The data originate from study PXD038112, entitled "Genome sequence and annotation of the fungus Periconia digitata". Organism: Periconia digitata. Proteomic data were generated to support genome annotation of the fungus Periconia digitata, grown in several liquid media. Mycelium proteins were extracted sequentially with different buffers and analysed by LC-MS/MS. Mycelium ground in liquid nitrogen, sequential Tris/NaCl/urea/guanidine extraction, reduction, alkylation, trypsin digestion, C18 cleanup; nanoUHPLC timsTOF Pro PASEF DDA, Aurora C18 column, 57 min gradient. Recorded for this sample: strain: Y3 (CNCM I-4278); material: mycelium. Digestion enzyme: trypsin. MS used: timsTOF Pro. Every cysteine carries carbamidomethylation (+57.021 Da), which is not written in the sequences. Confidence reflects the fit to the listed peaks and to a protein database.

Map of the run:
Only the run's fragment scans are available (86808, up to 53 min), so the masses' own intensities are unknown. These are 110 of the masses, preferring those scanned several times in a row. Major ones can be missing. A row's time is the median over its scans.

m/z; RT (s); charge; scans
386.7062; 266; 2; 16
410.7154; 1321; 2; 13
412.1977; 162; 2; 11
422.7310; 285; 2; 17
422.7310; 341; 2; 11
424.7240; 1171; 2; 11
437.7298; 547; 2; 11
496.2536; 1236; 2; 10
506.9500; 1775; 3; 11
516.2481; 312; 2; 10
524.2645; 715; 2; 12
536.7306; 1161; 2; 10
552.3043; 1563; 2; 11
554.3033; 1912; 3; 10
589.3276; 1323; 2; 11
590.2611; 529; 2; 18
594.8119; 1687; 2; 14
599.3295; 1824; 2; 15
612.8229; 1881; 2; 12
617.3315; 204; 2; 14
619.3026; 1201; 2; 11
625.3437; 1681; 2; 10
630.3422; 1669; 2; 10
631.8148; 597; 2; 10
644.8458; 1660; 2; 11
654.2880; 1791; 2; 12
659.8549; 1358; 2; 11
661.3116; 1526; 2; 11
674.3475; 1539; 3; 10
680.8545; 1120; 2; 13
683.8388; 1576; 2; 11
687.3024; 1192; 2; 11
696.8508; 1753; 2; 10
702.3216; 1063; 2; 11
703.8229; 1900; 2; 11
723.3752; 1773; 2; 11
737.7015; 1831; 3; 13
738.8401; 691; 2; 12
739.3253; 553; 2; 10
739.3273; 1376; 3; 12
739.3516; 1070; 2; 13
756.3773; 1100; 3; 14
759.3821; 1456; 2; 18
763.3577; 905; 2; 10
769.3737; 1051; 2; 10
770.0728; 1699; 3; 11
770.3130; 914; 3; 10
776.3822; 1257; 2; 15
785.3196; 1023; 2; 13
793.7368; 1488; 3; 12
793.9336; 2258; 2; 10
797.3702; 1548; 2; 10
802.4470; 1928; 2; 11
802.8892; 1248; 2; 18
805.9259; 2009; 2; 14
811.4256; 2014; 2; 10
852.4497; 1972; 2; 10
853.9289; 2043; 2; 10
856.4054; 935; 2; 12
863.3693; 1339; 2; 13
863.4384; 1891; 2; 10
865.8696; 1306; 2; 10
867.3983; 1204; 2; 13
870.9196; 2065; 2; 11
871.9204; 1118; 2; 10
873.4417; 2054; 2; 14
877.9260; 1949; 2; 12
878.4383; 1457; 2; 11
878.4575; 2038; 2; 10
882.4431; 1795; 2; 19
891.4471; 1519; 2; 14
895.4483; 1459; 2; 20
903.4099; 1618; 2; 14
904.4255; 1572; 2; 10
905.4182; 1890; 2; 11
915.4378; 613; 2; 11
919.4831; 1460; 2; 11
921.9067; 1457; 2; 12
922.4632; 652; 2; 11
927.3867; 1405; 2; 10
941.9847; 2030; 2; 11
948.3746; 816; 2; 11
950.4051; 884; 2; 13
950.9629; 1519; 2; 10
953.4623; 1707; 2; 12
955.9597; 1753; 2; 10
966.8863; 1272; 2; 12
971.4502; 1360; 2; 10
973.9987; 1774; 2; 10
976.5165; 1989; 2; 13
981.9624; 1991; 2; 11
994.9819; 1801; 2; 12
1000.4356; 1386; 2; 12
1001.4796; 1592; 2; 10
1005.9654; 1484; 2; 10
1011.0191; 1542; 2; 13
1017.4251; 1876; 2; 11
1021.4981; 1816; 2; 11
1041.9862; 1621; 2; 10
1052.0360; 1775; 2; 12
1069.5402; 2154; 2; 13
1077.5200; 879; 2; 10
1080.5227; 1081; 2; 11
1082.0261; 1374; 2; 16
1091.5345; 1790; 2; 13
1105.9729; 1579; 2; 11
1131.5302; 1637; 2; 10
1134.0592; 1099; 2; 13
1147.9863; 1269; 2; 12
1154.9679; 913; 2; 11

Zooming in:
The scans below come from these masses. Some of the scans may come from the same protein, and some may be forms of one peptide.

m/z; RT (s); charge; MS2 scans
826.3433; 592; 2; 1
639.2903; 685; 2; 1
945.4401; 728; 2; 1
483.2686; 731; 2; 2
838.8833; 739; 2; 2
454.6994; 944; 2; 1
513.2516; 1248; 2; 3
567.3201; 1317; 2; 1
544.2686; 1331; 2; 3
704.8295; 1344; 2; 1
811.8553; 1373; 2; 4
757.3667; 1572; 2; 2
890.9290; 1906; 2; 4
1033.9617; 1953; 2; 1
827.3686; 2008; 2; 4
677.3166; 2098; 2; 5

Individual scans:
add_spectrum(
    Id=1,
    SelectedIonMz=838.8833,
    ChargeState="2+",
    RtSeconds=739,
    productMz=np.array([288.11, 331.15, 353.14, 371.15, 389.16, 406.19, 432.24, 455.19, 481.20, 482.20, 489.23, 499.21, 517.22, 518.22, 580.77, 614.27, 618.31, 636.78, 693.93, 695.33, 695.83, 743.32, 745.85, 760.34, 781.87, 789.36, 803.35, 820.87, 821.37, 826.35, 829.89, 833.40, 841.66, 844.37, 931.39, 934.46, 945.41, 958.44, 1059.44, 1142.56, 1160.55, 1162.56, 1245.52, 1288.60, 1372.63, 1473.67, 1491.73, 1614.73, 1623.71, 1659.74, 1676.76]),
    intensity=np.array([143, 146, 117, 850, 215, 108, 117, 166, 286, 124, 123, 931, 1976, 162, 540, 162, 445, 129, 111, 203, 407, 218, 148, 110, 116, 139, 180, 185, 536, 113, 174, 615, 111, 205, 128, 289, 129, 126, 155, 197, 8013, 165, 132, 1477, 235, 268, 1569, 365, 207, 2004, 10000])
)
Peptide: DATTQPETSQGESGIR, almost certain, 99%
Peak annotations: 618.31: y6, 833.40: y8, 934.46: y9, 1160.55: y11, 580.77: y11++, 1288.60: y12, 695.33: y13++, 745.85: y14++, 288.11: b3, 389.16: b4, 517.22: b5, 614.27: b6, 743.32: b7, 844.37: b8, 931.39: b9, 1059.44: b10, 1245.52: b12, 1372.63: y13-NH3, 1473.67: y14-NH3, 371.15: b4-H2O, 499.21: b5-H2O, 826.35: b8-H2O, 829.89: parent-H2O++, 1676.76: parent

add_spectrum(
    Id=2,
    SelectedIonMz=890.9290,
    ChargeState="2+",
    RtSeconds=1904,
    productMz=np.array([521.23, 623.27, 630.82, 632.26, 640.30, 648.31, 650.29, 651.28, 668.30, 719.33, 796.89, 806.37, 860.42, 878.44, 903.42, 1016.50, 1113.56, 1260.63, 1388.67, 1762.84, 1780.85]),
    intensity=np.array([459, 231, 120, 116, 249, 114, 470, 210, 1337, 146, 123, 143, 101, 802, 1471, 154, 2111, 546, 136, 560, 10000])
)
Peptide: TSGFQFPLPSAGGSSANR, almost certain, 99%
Peak annotations: 648.31: y7, 719.33: y8, 806.37: y9, 903.42: y10, 1016.50: y11, 1113.56: y12, 1260.63: y13, 630.82: y13++, 1388.67: y14, 796.89: y16++, 521.23: b5, 668.30: b6, 878.44: b8, 650.29: b6-H2O, 651.28: b6-NH3, 860.42: b8-H2O, 640.30: a6, 1780.85: parent

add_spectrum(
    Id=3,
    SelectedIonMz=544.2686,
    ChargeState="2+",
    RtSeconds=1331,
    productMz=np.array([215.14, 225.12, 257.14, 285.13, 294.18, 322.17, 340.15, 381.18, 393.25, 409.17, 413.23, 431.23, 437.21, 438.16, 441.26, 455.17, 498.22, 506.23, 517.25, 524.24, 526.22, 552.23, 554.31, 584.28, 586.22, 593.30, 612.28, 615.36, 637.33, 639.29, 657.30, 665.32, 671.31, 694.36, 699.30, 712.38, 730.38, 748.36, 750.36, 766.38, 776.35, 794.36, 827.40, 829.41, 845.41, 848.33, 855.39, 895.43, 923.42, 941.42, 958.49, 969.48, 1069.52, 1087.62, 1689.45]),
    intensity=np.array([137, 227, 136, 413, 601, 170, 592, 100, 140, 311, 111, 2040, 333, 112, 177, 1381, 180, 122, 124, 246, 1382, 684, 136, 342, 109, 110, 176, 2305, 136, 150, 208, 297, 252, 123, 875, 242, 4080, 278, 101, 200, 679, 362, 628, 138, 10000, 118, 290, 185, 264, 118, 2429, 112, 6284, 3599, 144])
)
Peptide: ELDDAIHFK, almost certain, 99%
Peak annotations: 294.18: y2, 431.23: y3, 615.36: y5, 730.38: y6, 845.41: y7, 958.49: y8, 657.30: b6, 794.36: b7, 941.42: b8, 413.23: y3-H2O, 712.38: y6-H2O, 827.40: y7-H2O, 225.12: b2-H2O, 340.15: b3-H2O, 455.17: b4-H2O, 526.22: b5-H2O, 639.29: b6-H2O, 776.35: b7-H2O, 923.42: b8-H2O, 215.14: a2, 437.21: int(DAIH)

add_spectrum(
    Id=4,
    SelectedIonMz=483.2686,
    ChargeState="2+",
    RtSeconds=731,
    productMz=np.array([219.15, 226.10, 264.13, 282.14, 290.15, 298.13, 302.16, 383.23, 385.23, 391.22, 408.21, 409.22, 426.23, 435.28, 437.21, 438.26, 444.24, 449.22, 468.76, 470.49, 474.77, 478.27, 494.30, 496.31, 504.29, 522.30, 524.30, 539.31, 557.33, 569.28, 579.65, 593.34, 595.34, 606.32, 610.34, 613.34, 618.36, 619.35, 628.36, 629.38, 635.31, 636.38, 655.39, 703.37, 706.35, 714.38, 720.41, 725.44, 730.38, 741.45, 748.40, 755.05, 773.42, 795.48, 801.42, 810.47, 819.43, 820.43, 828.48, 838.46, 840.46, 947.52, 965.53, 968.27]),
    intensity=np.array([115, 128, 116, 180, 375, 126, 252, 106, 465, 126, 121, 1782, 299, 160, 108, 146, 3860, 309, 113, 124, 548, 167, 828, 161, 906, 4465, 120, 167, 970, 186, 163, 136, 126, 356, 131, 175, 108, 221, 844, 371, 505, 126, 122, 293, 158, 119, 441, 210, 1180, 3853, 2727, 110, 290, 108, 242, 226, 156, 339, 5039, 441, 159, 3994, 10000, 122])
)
Peptide: HSLALPEAK, almost certain, 99%
Peak annotations: 444.24: y4, 557.33: y5, 628.36: y6, 741.45: y7, 828.48: y8, 409.22: b4, 522.30: b5, 619.35: b6, 748.40: b7, 819.43: b8, 426.23: y4-H2O, 539.31: y5-H2O, 810.47: y8-H2O, 504.29: b5-H2O, 730.38: b7-H2O, 801.42: b8-H2O, 494.30: a5, 965.53: parent

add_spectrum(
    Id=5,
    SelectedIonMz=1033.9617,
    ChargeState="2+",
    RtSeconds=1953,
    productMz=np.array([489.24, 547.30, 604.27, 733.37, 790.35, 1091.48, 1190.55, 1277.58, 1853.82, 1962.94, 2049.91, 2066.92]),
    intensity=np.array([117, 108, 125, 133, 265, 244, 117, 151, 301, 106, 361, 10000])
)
Peptide: NVGFADWSVENDGEAEISK, highly likely, 90%
Peak annotations: 547.30: y5, 733.37: y7, 1091.48: y10, 1190.55: y11, 1277.58: y12, 1853.82: y17, 489.24: b5, 604.27: b6, 790.35: b7, 2066.92: parent

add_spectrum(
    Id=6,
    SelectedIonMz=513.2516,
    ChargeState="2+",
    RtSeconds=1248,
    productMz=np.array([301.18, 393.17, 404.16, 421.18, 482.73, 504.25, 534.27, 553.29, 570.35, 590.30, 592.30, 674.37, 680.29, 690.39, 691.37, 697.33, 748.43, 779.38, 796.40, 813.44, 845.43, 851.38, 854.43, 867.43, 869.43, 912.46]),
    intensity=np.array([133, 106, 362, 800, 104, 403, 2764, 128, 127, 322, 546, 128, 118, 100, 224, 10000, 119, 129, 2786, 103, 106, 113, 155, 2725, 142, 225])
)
Peptide: GTAVYLMDR, almost certain, 99%
Peak annotations: 421.18: y3, 534.27: y4, 697.33: y5, 796.40: y6, 867.43: y7, 851.38: b8, 404.16: y3-NH3, 779.38: y6-NH3, 504.25: parent-H2O++

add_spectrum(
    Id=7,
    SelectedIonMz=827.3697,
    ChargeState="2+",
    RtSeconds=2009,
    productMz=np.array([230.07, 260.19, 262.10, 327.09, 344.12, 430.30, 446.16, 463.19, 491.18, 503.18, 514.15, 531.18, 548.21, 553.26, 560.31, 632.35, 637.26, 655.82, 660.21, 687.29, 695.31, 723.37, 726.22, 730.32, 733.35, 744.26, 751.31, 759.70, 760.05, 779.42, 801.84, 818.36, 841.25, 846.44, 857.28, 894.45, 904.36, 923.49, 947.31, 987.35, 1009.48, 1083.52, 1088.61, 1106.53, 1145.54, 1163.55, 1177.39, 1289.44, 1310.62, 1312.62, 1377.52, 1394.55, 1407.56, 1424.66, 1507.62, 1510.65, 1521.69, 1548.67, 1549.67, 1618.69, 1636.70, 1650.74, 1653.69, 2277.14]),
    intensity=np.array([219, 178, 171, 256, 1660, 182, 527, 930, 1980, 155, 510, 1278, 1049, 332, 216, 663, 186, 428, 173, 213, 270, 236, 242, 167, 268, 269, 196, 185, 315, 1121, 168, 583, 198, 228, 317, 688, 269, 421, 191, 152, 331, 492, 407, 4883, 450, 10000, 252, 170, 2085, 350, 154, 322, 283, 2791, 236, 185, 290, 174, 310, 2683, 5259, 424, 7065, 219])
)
Peptide: DNNFGPDDFSDAVIK, almost certain, 99%
Peak annotations: 260.19: y2, 430.30: y4, 632.35: y6, 779.42: y7, 894.45: y8, 1009.48: y9, 1106.53: y10, 1163.55: y11, 1310.62: y12, 655.82: y12++, 1424.66: y13, 230.07: b2, 344.12: b3, 491.18: b4, 548.21: b5, 1394.55: b13, 1507.62: b14, 1145.54: y11-H2O, 1521.69: y14-NH3, 327.09: b3-NH3, 531.18: b5-NH3, 1377.52: b13-NH3, 463.19: a4, 818.36: parent-H2O++

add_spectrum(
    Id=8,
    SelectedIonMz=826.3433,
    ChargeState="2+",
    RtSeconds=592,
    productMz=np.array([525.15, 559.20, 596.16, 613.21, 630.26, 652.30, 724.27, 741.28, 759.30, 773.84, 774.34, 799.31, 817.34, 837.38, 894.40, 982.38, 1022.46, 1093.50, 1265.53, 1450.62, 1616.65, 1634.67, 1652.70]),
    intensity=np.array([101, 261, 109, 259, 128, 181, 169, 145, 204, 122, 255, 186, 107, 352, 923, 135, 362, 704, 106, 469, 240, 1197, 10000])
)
Peptide: SNDGNAAQGGQSDFQR, highly likely, 90%
Peak annotations: 652.30: y5, 837.38: y7, 894.40: y8, 1022.46: y9, 1093.50: y10, 1450.62: y14, 559.20: b6, 630.26: b7, 773.84: y15-H2O++, 613.21: b7-NH3, 741.28: b8-NH3, 982.38: b11-H2O, 817.34: parent-H2O++

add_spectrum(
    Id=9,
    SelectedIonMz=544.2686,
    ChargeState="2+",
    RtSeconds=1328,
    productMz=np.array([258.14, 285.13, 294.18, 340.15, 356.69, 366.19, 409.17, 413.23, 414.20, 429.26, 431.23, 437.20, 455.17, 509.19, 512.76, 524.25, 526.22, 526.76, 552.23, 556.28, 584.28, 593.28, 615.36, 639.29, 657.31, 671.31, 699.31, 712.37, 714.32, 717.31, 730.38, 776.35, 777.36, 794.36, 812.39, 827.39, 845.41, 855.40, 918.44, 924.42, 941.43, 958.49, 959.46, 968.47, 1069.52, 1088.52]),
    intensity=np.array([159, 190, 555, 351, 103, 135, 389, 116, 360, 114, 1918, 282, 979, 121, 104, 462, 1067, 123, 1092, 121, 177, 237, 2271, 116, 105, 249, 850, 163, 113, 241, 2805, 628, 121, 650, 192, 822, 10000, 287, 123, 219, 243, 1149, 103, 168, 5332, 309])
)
The same precursor as scan 3 and at about the same time. Recurring here: scan 3's b7, b8, y2, y3, y5, y6, y7 and y8.
Peptide: ELDDAIHFK, almost certain, 99%
Peak annotations: 294.18: y2, 431.23: y3, 615.36: y5, 730.38: y6, 845.41: y7, 958.49: y8, 657.31: b6, 794.36: b7, 941.43: b8, 413.23: y3-H2O, 712.37: y6-H2O, 356.69: y6-H2O++, 827.39: y7-H2O, 414.20: y7-H2O++, 340.15: b3-H2O, 455.17: b4-H2O, 526.22: b5-H2O, 639.29: b6-H2O, 776.35: b7-H2O, 285.13: int(HF)

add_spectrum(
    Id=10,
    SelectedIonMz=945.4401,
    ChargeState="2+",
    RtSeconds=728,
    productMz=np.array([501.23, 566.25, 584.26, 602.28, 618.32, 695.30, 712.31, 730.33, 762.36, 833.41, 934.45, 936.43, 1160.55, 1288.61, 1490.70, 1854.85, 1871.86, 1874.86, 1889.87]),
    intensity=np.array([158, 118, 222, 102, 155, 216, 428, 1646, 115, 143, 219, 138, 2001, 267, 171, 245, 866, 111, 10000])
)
Relative to scan 1, this peptide measures about 213.11 Da heavier. Shared peaks include scan 1's y6, y8, y9, y11 and y12. Shifted by that mass: scan 1's b3 to 501.23 (b5 here), b4 to 602.28 (b6 here), b5 to 730.33 (b7 here).
Peptide: VNDATTQPETSQGESGIR, highly likely, 90%
Peak annotations: 618.32: y6, 833.41: y8, 934.45: y9, 1160.55: y11, 1288.61: y12, 1490.70: y14, 501.23: b5, 602.28: b6, 730.33: b7, 584.26: b6-H2O, 712.31: b7-H2O, 936.43: parent-H2O++, 1889.87: parent

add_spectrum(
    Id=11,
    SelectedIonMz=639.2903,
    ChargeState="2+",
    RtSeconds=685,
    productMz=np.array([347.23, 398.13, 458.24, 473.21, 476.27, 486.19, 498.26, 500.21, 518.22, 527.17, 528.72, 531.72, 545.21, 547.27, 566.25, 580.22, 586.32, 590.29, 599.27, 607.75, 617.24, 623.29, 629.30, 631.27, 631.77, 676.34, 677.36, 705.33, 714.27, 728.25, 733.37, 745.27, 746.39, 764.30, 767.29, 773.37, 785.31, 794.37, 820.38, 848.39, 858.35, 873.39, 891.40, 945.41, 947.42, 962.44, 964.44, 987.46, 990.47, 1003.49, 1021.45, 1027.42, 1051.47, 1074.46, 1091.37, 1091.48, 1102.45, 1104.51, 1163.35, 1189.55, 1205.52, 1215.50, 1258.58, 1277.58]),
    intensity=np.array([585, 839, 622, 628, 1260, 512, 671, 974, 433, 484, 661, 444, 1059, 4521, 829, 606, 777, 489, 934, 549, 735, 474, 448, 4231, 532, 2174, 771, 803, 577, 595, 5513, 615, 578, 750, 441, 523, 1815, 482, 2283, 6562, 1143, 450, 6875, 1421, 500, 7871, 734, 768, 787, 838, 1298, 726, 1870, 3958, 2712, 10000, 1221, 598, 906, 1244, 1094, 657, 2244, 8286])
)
Peptide: SVENDGEAEISK, almost certain, 99%
Peak annotations: 347.23: y3, 476.27: y4, 676.34: y6, 733.37: y7, 848.39: y8, 962.44: y9, 1091.48: y10, 545.21: b5, 945.41: y9-NH3, 473.21: y9-NH3++, 1074.46: y10-NH3, 1027.42: b10-NH3, 1277.58: parent

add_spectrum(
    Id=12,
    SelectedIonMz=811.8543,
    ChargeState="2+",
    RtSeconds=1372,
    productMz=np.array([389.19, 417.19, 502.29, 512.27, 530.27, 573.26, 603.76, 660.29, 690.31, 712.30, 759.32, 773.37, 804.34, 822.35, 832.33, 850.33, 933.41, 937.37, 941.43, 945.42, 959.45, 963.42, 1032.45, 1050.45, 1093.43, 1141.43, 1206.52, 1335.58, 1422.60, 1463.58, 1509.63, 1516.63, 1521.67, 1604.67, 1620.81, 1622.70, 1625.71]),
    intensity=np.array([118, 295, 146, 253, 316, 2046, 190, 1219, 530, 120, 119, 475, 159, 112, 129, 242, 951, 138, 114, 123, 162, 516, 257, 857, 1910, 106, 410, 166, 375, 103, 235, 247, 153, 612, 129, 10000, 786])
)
Peptide: LSSEICCLSPGEDR, almost certain, 99%
Peak annotations: 573.26: y5, 660.29: y6, 773.37: y7, 933.41: y8, 1093.43: y9, 1206.52: y10, 603.76: y10++, 1335.58: y11, 1422.60: y12, 1509.63: y13, 417.19: b4, 530.27: b5, 690.31: b6, 850.33: b7, 963.42: b8, 1050.45: b9, 512.27: b5-H2O, 832.33: b7-H2O, 945.42: b8-H2O, 1032.45: b9-H2O, 502.29: a5, 1622.70: parent

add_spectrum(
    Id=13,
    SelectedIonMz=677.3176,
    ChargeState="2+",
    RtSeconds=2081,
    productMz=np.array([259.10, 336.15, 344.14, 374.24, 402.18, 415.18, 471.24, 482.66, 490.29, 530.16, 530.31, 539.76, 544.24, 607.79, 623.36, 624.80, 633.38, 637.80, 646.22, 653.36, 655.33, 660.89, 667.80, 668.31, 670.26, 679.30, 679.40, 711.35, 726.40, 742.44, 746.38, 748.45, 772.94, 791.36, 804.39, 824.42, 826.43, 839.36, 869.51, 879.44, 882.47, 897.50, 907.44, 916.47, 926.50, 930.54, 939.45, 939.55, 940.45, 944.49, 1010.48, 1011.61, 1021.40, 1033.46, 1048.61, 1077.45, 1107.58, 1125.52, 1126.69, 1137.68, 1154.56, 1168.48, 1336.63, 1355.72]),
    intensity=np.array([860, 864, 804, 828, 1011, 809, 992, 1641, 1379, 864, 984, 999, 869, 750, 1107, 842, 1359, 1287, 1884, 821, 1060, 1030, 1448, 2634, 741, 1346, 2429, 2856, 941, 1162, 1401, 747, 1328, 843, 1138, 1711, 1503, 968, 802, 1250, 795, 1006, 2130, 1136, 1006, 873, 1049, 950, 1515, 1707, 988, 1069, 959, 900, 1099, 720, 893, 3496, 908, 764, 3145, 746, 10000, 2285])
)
Peptide: DLDADIFICGSK, highly likely, 85% / something unlisted, less likely, 15%
Peak annotations: 711.35: y6, 824.42: y7, 939.45: y8, 1010.48: y9, 1125.52: y10, 344.14: b3, 415.18: b4, 668.31: parent-H2O++

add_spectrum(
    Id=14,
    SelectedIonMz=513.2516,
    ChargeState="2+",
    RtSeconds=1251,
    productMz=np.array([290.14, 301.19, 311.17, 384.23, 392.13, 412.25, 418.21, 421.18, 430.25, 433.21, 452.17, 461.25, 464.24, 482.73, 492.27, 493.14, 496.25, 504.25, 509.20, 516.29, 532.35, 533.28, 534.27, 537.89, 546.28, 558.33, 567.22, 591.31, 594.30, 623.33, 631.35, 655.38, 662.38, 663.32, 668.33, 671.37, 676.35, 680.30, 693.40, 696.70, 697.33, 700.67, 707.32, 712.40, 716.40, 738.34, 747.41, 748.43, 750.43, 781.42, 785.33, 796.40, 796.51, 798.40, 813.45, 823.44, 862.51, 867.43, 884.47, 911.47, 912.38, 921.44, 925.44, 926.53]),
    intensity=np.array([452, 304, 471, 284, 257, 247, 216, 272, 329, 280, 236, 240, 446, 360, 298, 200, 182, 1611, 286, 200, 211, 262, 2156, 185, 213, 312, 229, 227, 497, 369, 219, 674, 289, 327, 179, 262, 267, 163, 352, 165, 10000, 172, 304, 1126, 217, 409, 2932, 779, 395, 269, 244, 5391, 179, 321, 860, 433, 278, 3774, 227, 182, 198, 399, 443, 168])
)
The same precursor as scan 6 and at about the same time. Shared peaks include that scan's y3, y4, y5, y6 and y7.
Peptide: GTAVYLMDR, almost certain, 99%
Peak annotations: 421.18: y3, 534.27: y4, 697.33: y5, 796.40: y6, 867.43: y7, 680.30: y5-NH3, 311.17: b4-H2O, 504.25: parent-H2O++

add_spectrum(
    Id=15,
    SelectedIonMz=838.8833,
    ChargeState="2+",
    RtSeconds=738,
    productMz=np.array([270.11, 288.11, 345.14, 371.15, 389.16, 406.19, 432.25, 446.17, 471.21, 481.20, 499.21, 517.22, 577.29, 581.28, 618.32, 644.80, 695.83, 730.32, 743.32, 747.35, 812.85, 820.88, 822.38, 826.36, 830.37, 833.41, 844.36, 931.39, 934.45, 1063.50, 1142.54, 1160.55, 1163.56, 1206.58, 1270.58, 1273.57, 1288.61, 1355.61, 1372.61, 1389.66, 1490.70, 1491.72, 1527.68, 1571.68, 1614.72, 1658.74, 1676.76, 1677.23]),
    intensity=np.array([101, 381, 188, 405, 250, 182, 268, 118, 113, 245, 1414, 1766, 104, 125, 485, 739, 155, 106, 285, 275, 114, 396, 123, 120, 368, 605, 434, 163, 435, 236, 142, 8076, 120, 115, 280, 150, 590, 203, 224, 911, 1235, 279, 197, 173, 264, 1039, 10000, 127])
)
The same precursor as scan 1 and at about the same time. The peaks in common include that scan's b7, b8, b9, y6, y8, y9, y11 and y12.
Peptide: DATTQPETSQGESGIR, almost certain, 99%
Peak annotations: 432.25: y4, 618.32: y6, 833.41: y8, 934.45: y9, 1063.50: y10, 1160.55: y11, 1288.61: y12, 644.80: y12++, 1389.66: y13, 1490.70: y14, 288.11: b3, 389.16: b4, 517.22: b5, 743.32: b7, 844.36: b8, 931.39: b9, 1142.54: y11-H2O, 1270.58: y12-H2O, 1372.61: y13-NH3, 270.11: b3-H2O, 371.15: b4-H2O, 499.21: b5-H2O, 826.36: b8-H2O, 830.37: parent-NH3++, 1676.76: parent

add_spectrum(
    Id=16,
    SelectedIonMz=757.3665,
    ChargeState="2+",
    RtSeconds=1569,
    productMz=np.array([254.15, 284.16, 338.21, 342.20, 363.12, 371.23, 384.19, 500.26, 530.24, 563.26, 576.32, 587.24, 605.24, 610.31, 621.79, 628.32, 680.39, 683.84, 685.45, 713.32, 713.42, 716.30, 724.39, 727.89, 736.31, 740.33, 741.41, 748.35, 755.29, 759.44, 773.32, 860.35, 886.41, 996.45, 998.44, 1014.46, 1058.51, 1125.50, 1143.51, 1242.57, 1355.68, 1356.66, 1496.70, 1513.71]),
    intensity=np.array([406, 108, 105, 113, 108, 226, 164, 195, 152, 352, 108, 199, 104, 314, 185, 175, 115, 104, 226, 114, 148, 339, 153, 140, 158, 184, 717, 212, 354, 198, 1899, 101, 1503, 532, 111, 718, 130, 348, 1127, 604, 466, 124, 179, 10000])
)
Peptide: GTLVEQLGEMGDHK, almost certain, 99%
Peak annotations: 284.16: y2, 716.30: y6, 773.32: y7, 886.41: y8, 1014.46: y9, 1143.51: y10, 1242.57: y11, 621.79: y11++, 1355.68: y12, 371.23: b4, 500.26: b5, 628.32: b6, 741.41: b7, 1058.51: b10, 755.29: y7-H2O, 996.45: y9-H2O, 1125.50: y10-H2O, 563.26: y10-H2O++, 254.15: b3-H2O, 610.31: b6-H2O, 724.39: b7-NH3, 713.42: a7, 748.35: parent-H2O++, 1513.71: parent

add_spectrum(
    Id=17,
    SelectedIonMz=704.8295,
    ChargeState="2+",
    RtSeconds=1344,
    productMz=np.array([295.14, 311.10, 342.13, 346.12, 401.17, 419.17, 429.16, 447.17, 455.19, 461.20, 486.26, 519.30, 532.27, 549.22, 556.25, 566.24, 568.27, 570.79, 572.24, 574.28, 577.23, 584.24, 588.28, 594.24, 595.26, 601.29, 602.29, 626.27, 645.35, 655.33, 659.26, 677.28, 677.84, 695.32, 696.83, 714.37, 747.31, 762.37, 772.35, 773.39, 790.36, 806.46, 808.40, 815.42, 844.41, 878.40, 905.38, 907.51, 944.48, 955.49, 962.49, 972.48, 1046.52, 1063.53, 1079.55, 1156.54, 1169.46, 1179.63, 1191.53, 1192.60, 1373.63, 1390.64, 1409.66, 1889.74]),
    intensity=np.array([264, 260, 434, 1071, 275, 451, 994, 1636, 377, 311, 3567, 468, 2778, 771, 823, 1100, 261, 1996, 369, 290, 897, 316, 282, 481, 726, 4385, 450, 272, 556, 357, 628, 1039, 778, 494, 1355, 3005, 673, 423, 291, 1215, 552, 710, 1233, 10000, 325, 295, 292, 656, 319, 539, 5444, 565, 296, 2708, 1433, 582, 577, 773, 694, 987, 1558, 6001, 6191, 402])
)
Peptide: SEETFTIDPNGAK, almost certain, 99%
Peak annotations: 486.26: y5, 601.29: y6, 714.37: y7, 815.42: y8, 962.49: y9, 1063.53: y10, 532.27: y10++, 1192.60: y11, 346.12: b3, 447.17: b4, 594.24: b5, 1191.53: b11, 944.48: y9-H2O, 1046.52: y10-NH3, 588.28: y11-NH3++, 429.16: b4-H2O, 677.28: b6-H2O, 790.36: b7-H2O, 905.38: b8-H2O, 419.17: a4, 566.24: a5

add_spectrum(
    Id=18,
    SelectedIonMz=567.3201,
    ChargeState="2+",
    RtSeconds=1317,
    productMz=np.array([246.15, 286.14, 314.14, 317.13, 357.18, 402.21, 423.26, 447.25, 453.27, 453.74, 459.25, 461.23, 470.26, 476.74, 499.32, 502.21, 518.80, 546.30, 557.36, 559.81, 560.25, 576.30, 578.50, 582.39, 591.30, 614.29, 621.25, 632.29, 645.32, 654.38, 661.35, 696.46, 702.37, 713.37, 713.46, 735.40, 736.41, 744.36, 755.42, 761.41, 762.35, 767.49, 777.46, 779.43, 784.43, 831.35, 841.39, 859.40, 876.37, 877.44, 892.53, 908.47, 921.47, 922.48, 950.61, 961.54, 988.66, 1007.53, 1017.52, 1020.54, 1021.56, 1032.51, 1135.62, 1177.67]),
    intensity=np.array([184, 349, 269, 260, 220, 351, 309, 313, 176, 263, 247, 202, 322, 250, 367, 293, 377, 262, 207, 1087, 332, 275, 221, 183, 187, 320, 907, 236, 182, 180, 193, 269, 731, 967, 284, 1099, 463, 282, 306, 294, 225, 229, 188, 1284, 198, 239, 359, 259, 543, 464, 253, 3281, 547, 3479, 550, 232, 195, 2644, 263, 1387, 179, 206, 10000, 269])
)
Peptide: IVWFKPTDK, about even, 50% / something unlisted, about even, 50%
Peak annotations: 735.40: y6, 921.47: y7, 1020.54: y8, 546.30: b4

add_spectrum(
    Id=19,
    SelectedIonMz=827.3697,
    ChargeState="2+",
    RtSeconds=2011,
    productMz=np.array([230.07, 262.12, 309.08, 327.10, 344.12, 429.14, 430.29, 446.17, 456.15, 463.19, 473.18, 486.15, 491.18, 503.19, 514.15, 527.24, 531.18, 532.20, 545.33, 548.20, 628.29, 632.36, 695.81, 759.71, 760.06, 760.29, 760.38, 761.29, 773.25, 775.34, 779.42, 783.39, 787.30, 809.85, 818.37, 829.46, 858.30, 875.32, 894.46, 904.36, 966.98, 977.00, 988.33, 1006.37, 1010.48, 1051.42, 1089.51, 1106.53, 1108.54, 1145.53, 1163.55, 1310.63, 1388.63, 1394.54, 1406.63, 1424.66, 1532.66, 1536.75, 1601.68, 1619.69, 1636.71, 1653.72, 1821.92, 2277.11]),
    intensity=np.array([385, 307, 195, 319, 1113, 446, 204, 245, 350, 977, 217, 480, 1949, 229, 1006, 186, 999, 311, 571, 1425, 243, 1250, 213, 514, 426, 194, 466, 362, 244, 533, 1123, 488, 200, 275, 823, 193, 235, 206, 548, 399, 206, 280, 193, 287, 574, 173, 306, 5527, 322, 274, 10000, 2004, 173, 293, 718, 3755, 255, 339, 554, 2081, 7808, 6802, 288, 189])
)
The same precursor as scan 7 and at about the same time. Shared peaks include that scan's y4, y6, y7, y8, y10, y11, y12 and y13.
Peptide: DNNFGPDDFSDAVIK, almost certain, 99%
Peak annotations: 430.29: y4, 545.33: y5, 632.36: y6, 779.42: y7, 894.46: y8, 1106.53: y10, 1163.55: y11, 1310.63: y12, 1424.66: y13, 230.07: b2, 344.12: b3, 491.18: b4, 548.20: b5, 760.29: b7, 875.32: b8, 1394.54: b13, 1089.51: y10-NH3, 1145.53: y11-H2O, 1406.63: y13-H2O, 327.10: b3-NH3, 473.18: b4-H2O, 531.18: b5-NH3, 858.30: b8-NH3, 463.19: a4, 818.37: parent-H2O++, 1653.72: parent, 262.12: int(NF)

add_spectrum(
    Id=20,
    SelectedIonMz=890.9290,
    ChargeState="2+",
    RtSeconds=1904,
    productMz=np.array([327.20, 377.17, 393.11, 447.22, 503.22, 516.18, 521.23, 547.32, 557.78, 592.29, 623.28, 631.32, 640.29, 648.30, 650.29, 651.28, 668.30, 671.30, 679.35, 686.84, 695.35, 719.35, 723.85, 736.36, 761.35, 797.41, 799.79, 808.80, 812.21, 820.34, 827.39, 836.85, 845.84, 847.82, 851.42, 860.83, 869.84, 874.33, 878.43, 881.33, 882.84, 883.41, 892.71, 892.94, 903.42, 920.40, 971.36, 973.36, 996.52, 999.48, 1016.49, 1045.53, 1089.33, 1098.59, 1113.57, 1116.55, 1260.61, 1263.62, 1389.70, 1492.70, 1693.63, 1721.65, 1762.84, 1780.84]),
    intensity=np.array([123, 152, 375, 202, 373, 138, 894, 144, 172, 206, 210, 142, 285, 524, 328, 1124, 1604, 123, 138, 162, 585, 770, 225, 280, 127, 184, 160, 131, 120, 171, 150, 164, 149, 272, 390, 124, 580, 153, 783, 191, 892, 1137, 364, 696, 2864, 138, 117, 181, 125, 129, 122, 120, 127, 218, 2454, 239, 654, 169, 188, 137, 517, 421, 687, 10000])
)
Same precursor as scan 2 and at about the same time. Shared peaks include that scan's b6, b8, y7, y8, y10, y11, y12 and y13.
Peptide: TSGFQFPLPSAGGSSANR, highly likely, 90%
Peak annotations: 447.22: y4, 648.30: y7, 719.35: y8, 903.42: y10, 1016.49: y11, 1113.57: y12, 1260.61: y13, 521.23: b5, 668.30: b6, 878.43: b8, 1492.70: b16, 999.48: y11-NH3, 503.22: b5-H2O, 650.29: b6-H2O, 651.28: b6-NH3, 1116.55: b11-NH3, 1780.84: parent

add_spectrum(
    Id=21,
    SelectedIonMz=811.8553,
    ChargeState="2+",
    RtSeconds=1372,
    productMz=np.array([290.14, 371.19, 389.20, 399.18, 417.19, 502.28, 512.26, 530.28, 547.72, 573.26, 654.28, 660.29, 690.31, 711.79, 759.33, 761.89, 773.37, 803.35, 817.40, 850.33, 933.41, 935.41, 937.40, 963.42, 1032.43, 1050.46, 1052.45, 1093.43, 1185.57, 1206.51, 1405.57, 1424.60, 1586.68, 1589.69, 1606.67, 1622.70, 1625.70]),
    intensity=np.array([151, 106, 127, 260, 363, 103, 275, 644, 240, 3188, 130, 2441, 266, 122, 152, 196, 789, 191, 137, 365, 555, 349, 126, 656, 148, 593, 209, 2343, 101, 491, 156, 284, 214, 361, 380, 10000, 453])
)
Same precursor as scan 12 and at about the same time. The peaks in common include that scan's b8, b9, y5, y6, y7, y8, y9 and y10.
Peptide: LSSEICCLSPGEDR, almost certain, 99%
Peak annotations: 290.14: y2, 573.26: y5, 660.29: y6, 773.37: y7, 933.41: y8, 1093.43: y9, 1206.51: y10, 711.79: y12++, 417.19: b4, 530.28: b5, 690.31: b6, 850.33: b7, 963.42: b8, 1050.46: b9, 1405.57: y12-NH3, 399.18: b4-H2O, 512.26: b5-H2O, 1032.43: b9-H2O, 389.20: a4, 803.35: parent-NH3++, 1622.70: parent

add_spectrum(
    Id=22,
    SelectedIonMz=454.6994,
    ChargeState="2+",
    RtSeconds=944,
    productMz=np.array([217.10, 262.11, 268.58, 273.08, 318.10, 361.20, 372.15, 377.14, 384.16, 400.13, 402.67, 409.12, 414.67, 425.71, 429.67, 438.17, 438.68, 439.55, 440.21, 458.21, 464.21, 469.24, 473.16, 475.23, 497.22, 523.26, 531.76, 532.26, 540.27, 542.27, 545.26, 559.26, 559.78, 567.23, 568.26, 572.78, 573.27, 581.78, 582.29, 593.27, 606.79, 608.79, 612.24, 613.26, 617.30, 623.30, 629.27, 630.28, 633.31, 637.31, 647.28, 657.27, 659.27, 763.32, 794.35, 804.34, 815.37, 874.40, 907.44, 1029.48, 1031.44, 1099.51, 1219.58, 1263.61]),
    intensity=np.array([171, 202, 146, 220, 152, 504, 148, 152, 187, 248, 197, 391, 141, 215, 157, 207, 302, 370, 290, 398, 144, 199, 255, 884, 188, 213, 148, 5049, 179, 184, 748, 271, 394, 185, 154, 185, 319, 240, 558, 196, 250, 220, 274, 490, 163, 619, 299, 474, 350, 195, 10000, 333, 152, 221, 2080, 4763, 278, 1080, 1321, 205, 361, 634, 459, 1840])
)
Peptide: NFDGNWR, almost certain, 99%
Peak annotations: 361.20: y2, 475.23: y3, 532.26: y4, 647.28: y5, 794.35: y6, 262.11: b2, 377.14: b3, 458.21: y3-NH3, 629.27: y5-H2O

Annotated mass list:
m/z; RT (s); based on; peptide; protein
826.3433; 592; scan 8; SNDGNAAQGGQSDFQR; RNB domain-containing protein (A0A9W4U3Q2)
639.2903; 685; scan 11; SVENDGEAEISK; RNB domain-containing protein (A0A9W4U3Q2)
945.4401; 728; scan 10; VNDATTQPETSQGESGIR; RNB domain-containing protein (A0A9W4U3Q2)
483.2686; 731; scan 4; HSLALPEAK; RNB domain-containing protein (A0A9W4U3Q2)
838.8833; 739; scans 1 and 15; DATTQPETSQGESGIR; RNB domain-containing protein (A0A9W4U3Q2)
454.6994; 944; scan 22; NFDGNWR; RNB domain-containing protein (A0A9W4U3Q2)
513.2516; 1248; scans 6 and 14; GTAVYLMDR; RNB domain-containing protein (A0A9W4U3Q2)
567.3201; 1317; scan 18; IVWFKPTDK (uncertain); RNB domain-containing protein (A0A9W4U3Q2), if the peptide is right
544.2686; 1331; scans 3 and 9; ELDDAIHFK; RNB domain-containing protein (A0A9W4U3Q2)
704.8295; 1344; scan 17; SEETFTIDPNGAK; RNB domain-containing protein (A0A9W4U3Q2)
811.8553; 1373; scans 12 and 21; LSSEICCLSPGEDR; RNB domain-containing protein (A0A9W4U3Q2)
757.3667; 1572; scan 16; GTLVEQLGEMGDHK; RNB domain-containing protein (A0A9W4U3Q2)
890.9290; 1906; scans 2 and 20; TSGFQFPLPSAGGSSANR; RNB domain-containing protein (A0A9W4U3Q2)
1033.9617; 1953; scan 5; NVGFADWSVENDGEAEISK; RNB domain-containing protein (A0A9W4U3Q2)
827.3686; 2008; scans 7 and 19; DNNFGPDDFSDAVIK; RNB domain-containing protein (A0A9W4U3Q2)
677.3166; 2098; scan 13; DLDADIFICGSK; RNB domain-containing protein (A0A9W4U3Q2)

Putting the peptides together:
- Scans 1, 2, 3, 4, 5, 6, 7, 8, 9, 10, 11, 12, 13, 14, 15, 16, 17, 19, 20, 21 and 22: 15 peptides of RNB domain-containing protein (PDIGIT_LOCUS819, A0A9W4U3Q2). These scans cover residues 184-192, 204-221, 275-290, 303-309, 478-489, 536-553, 704-717, 726-759, 765-786, 820-828 and 837-850 of its 1376 residues. Scan 18 may belong here too.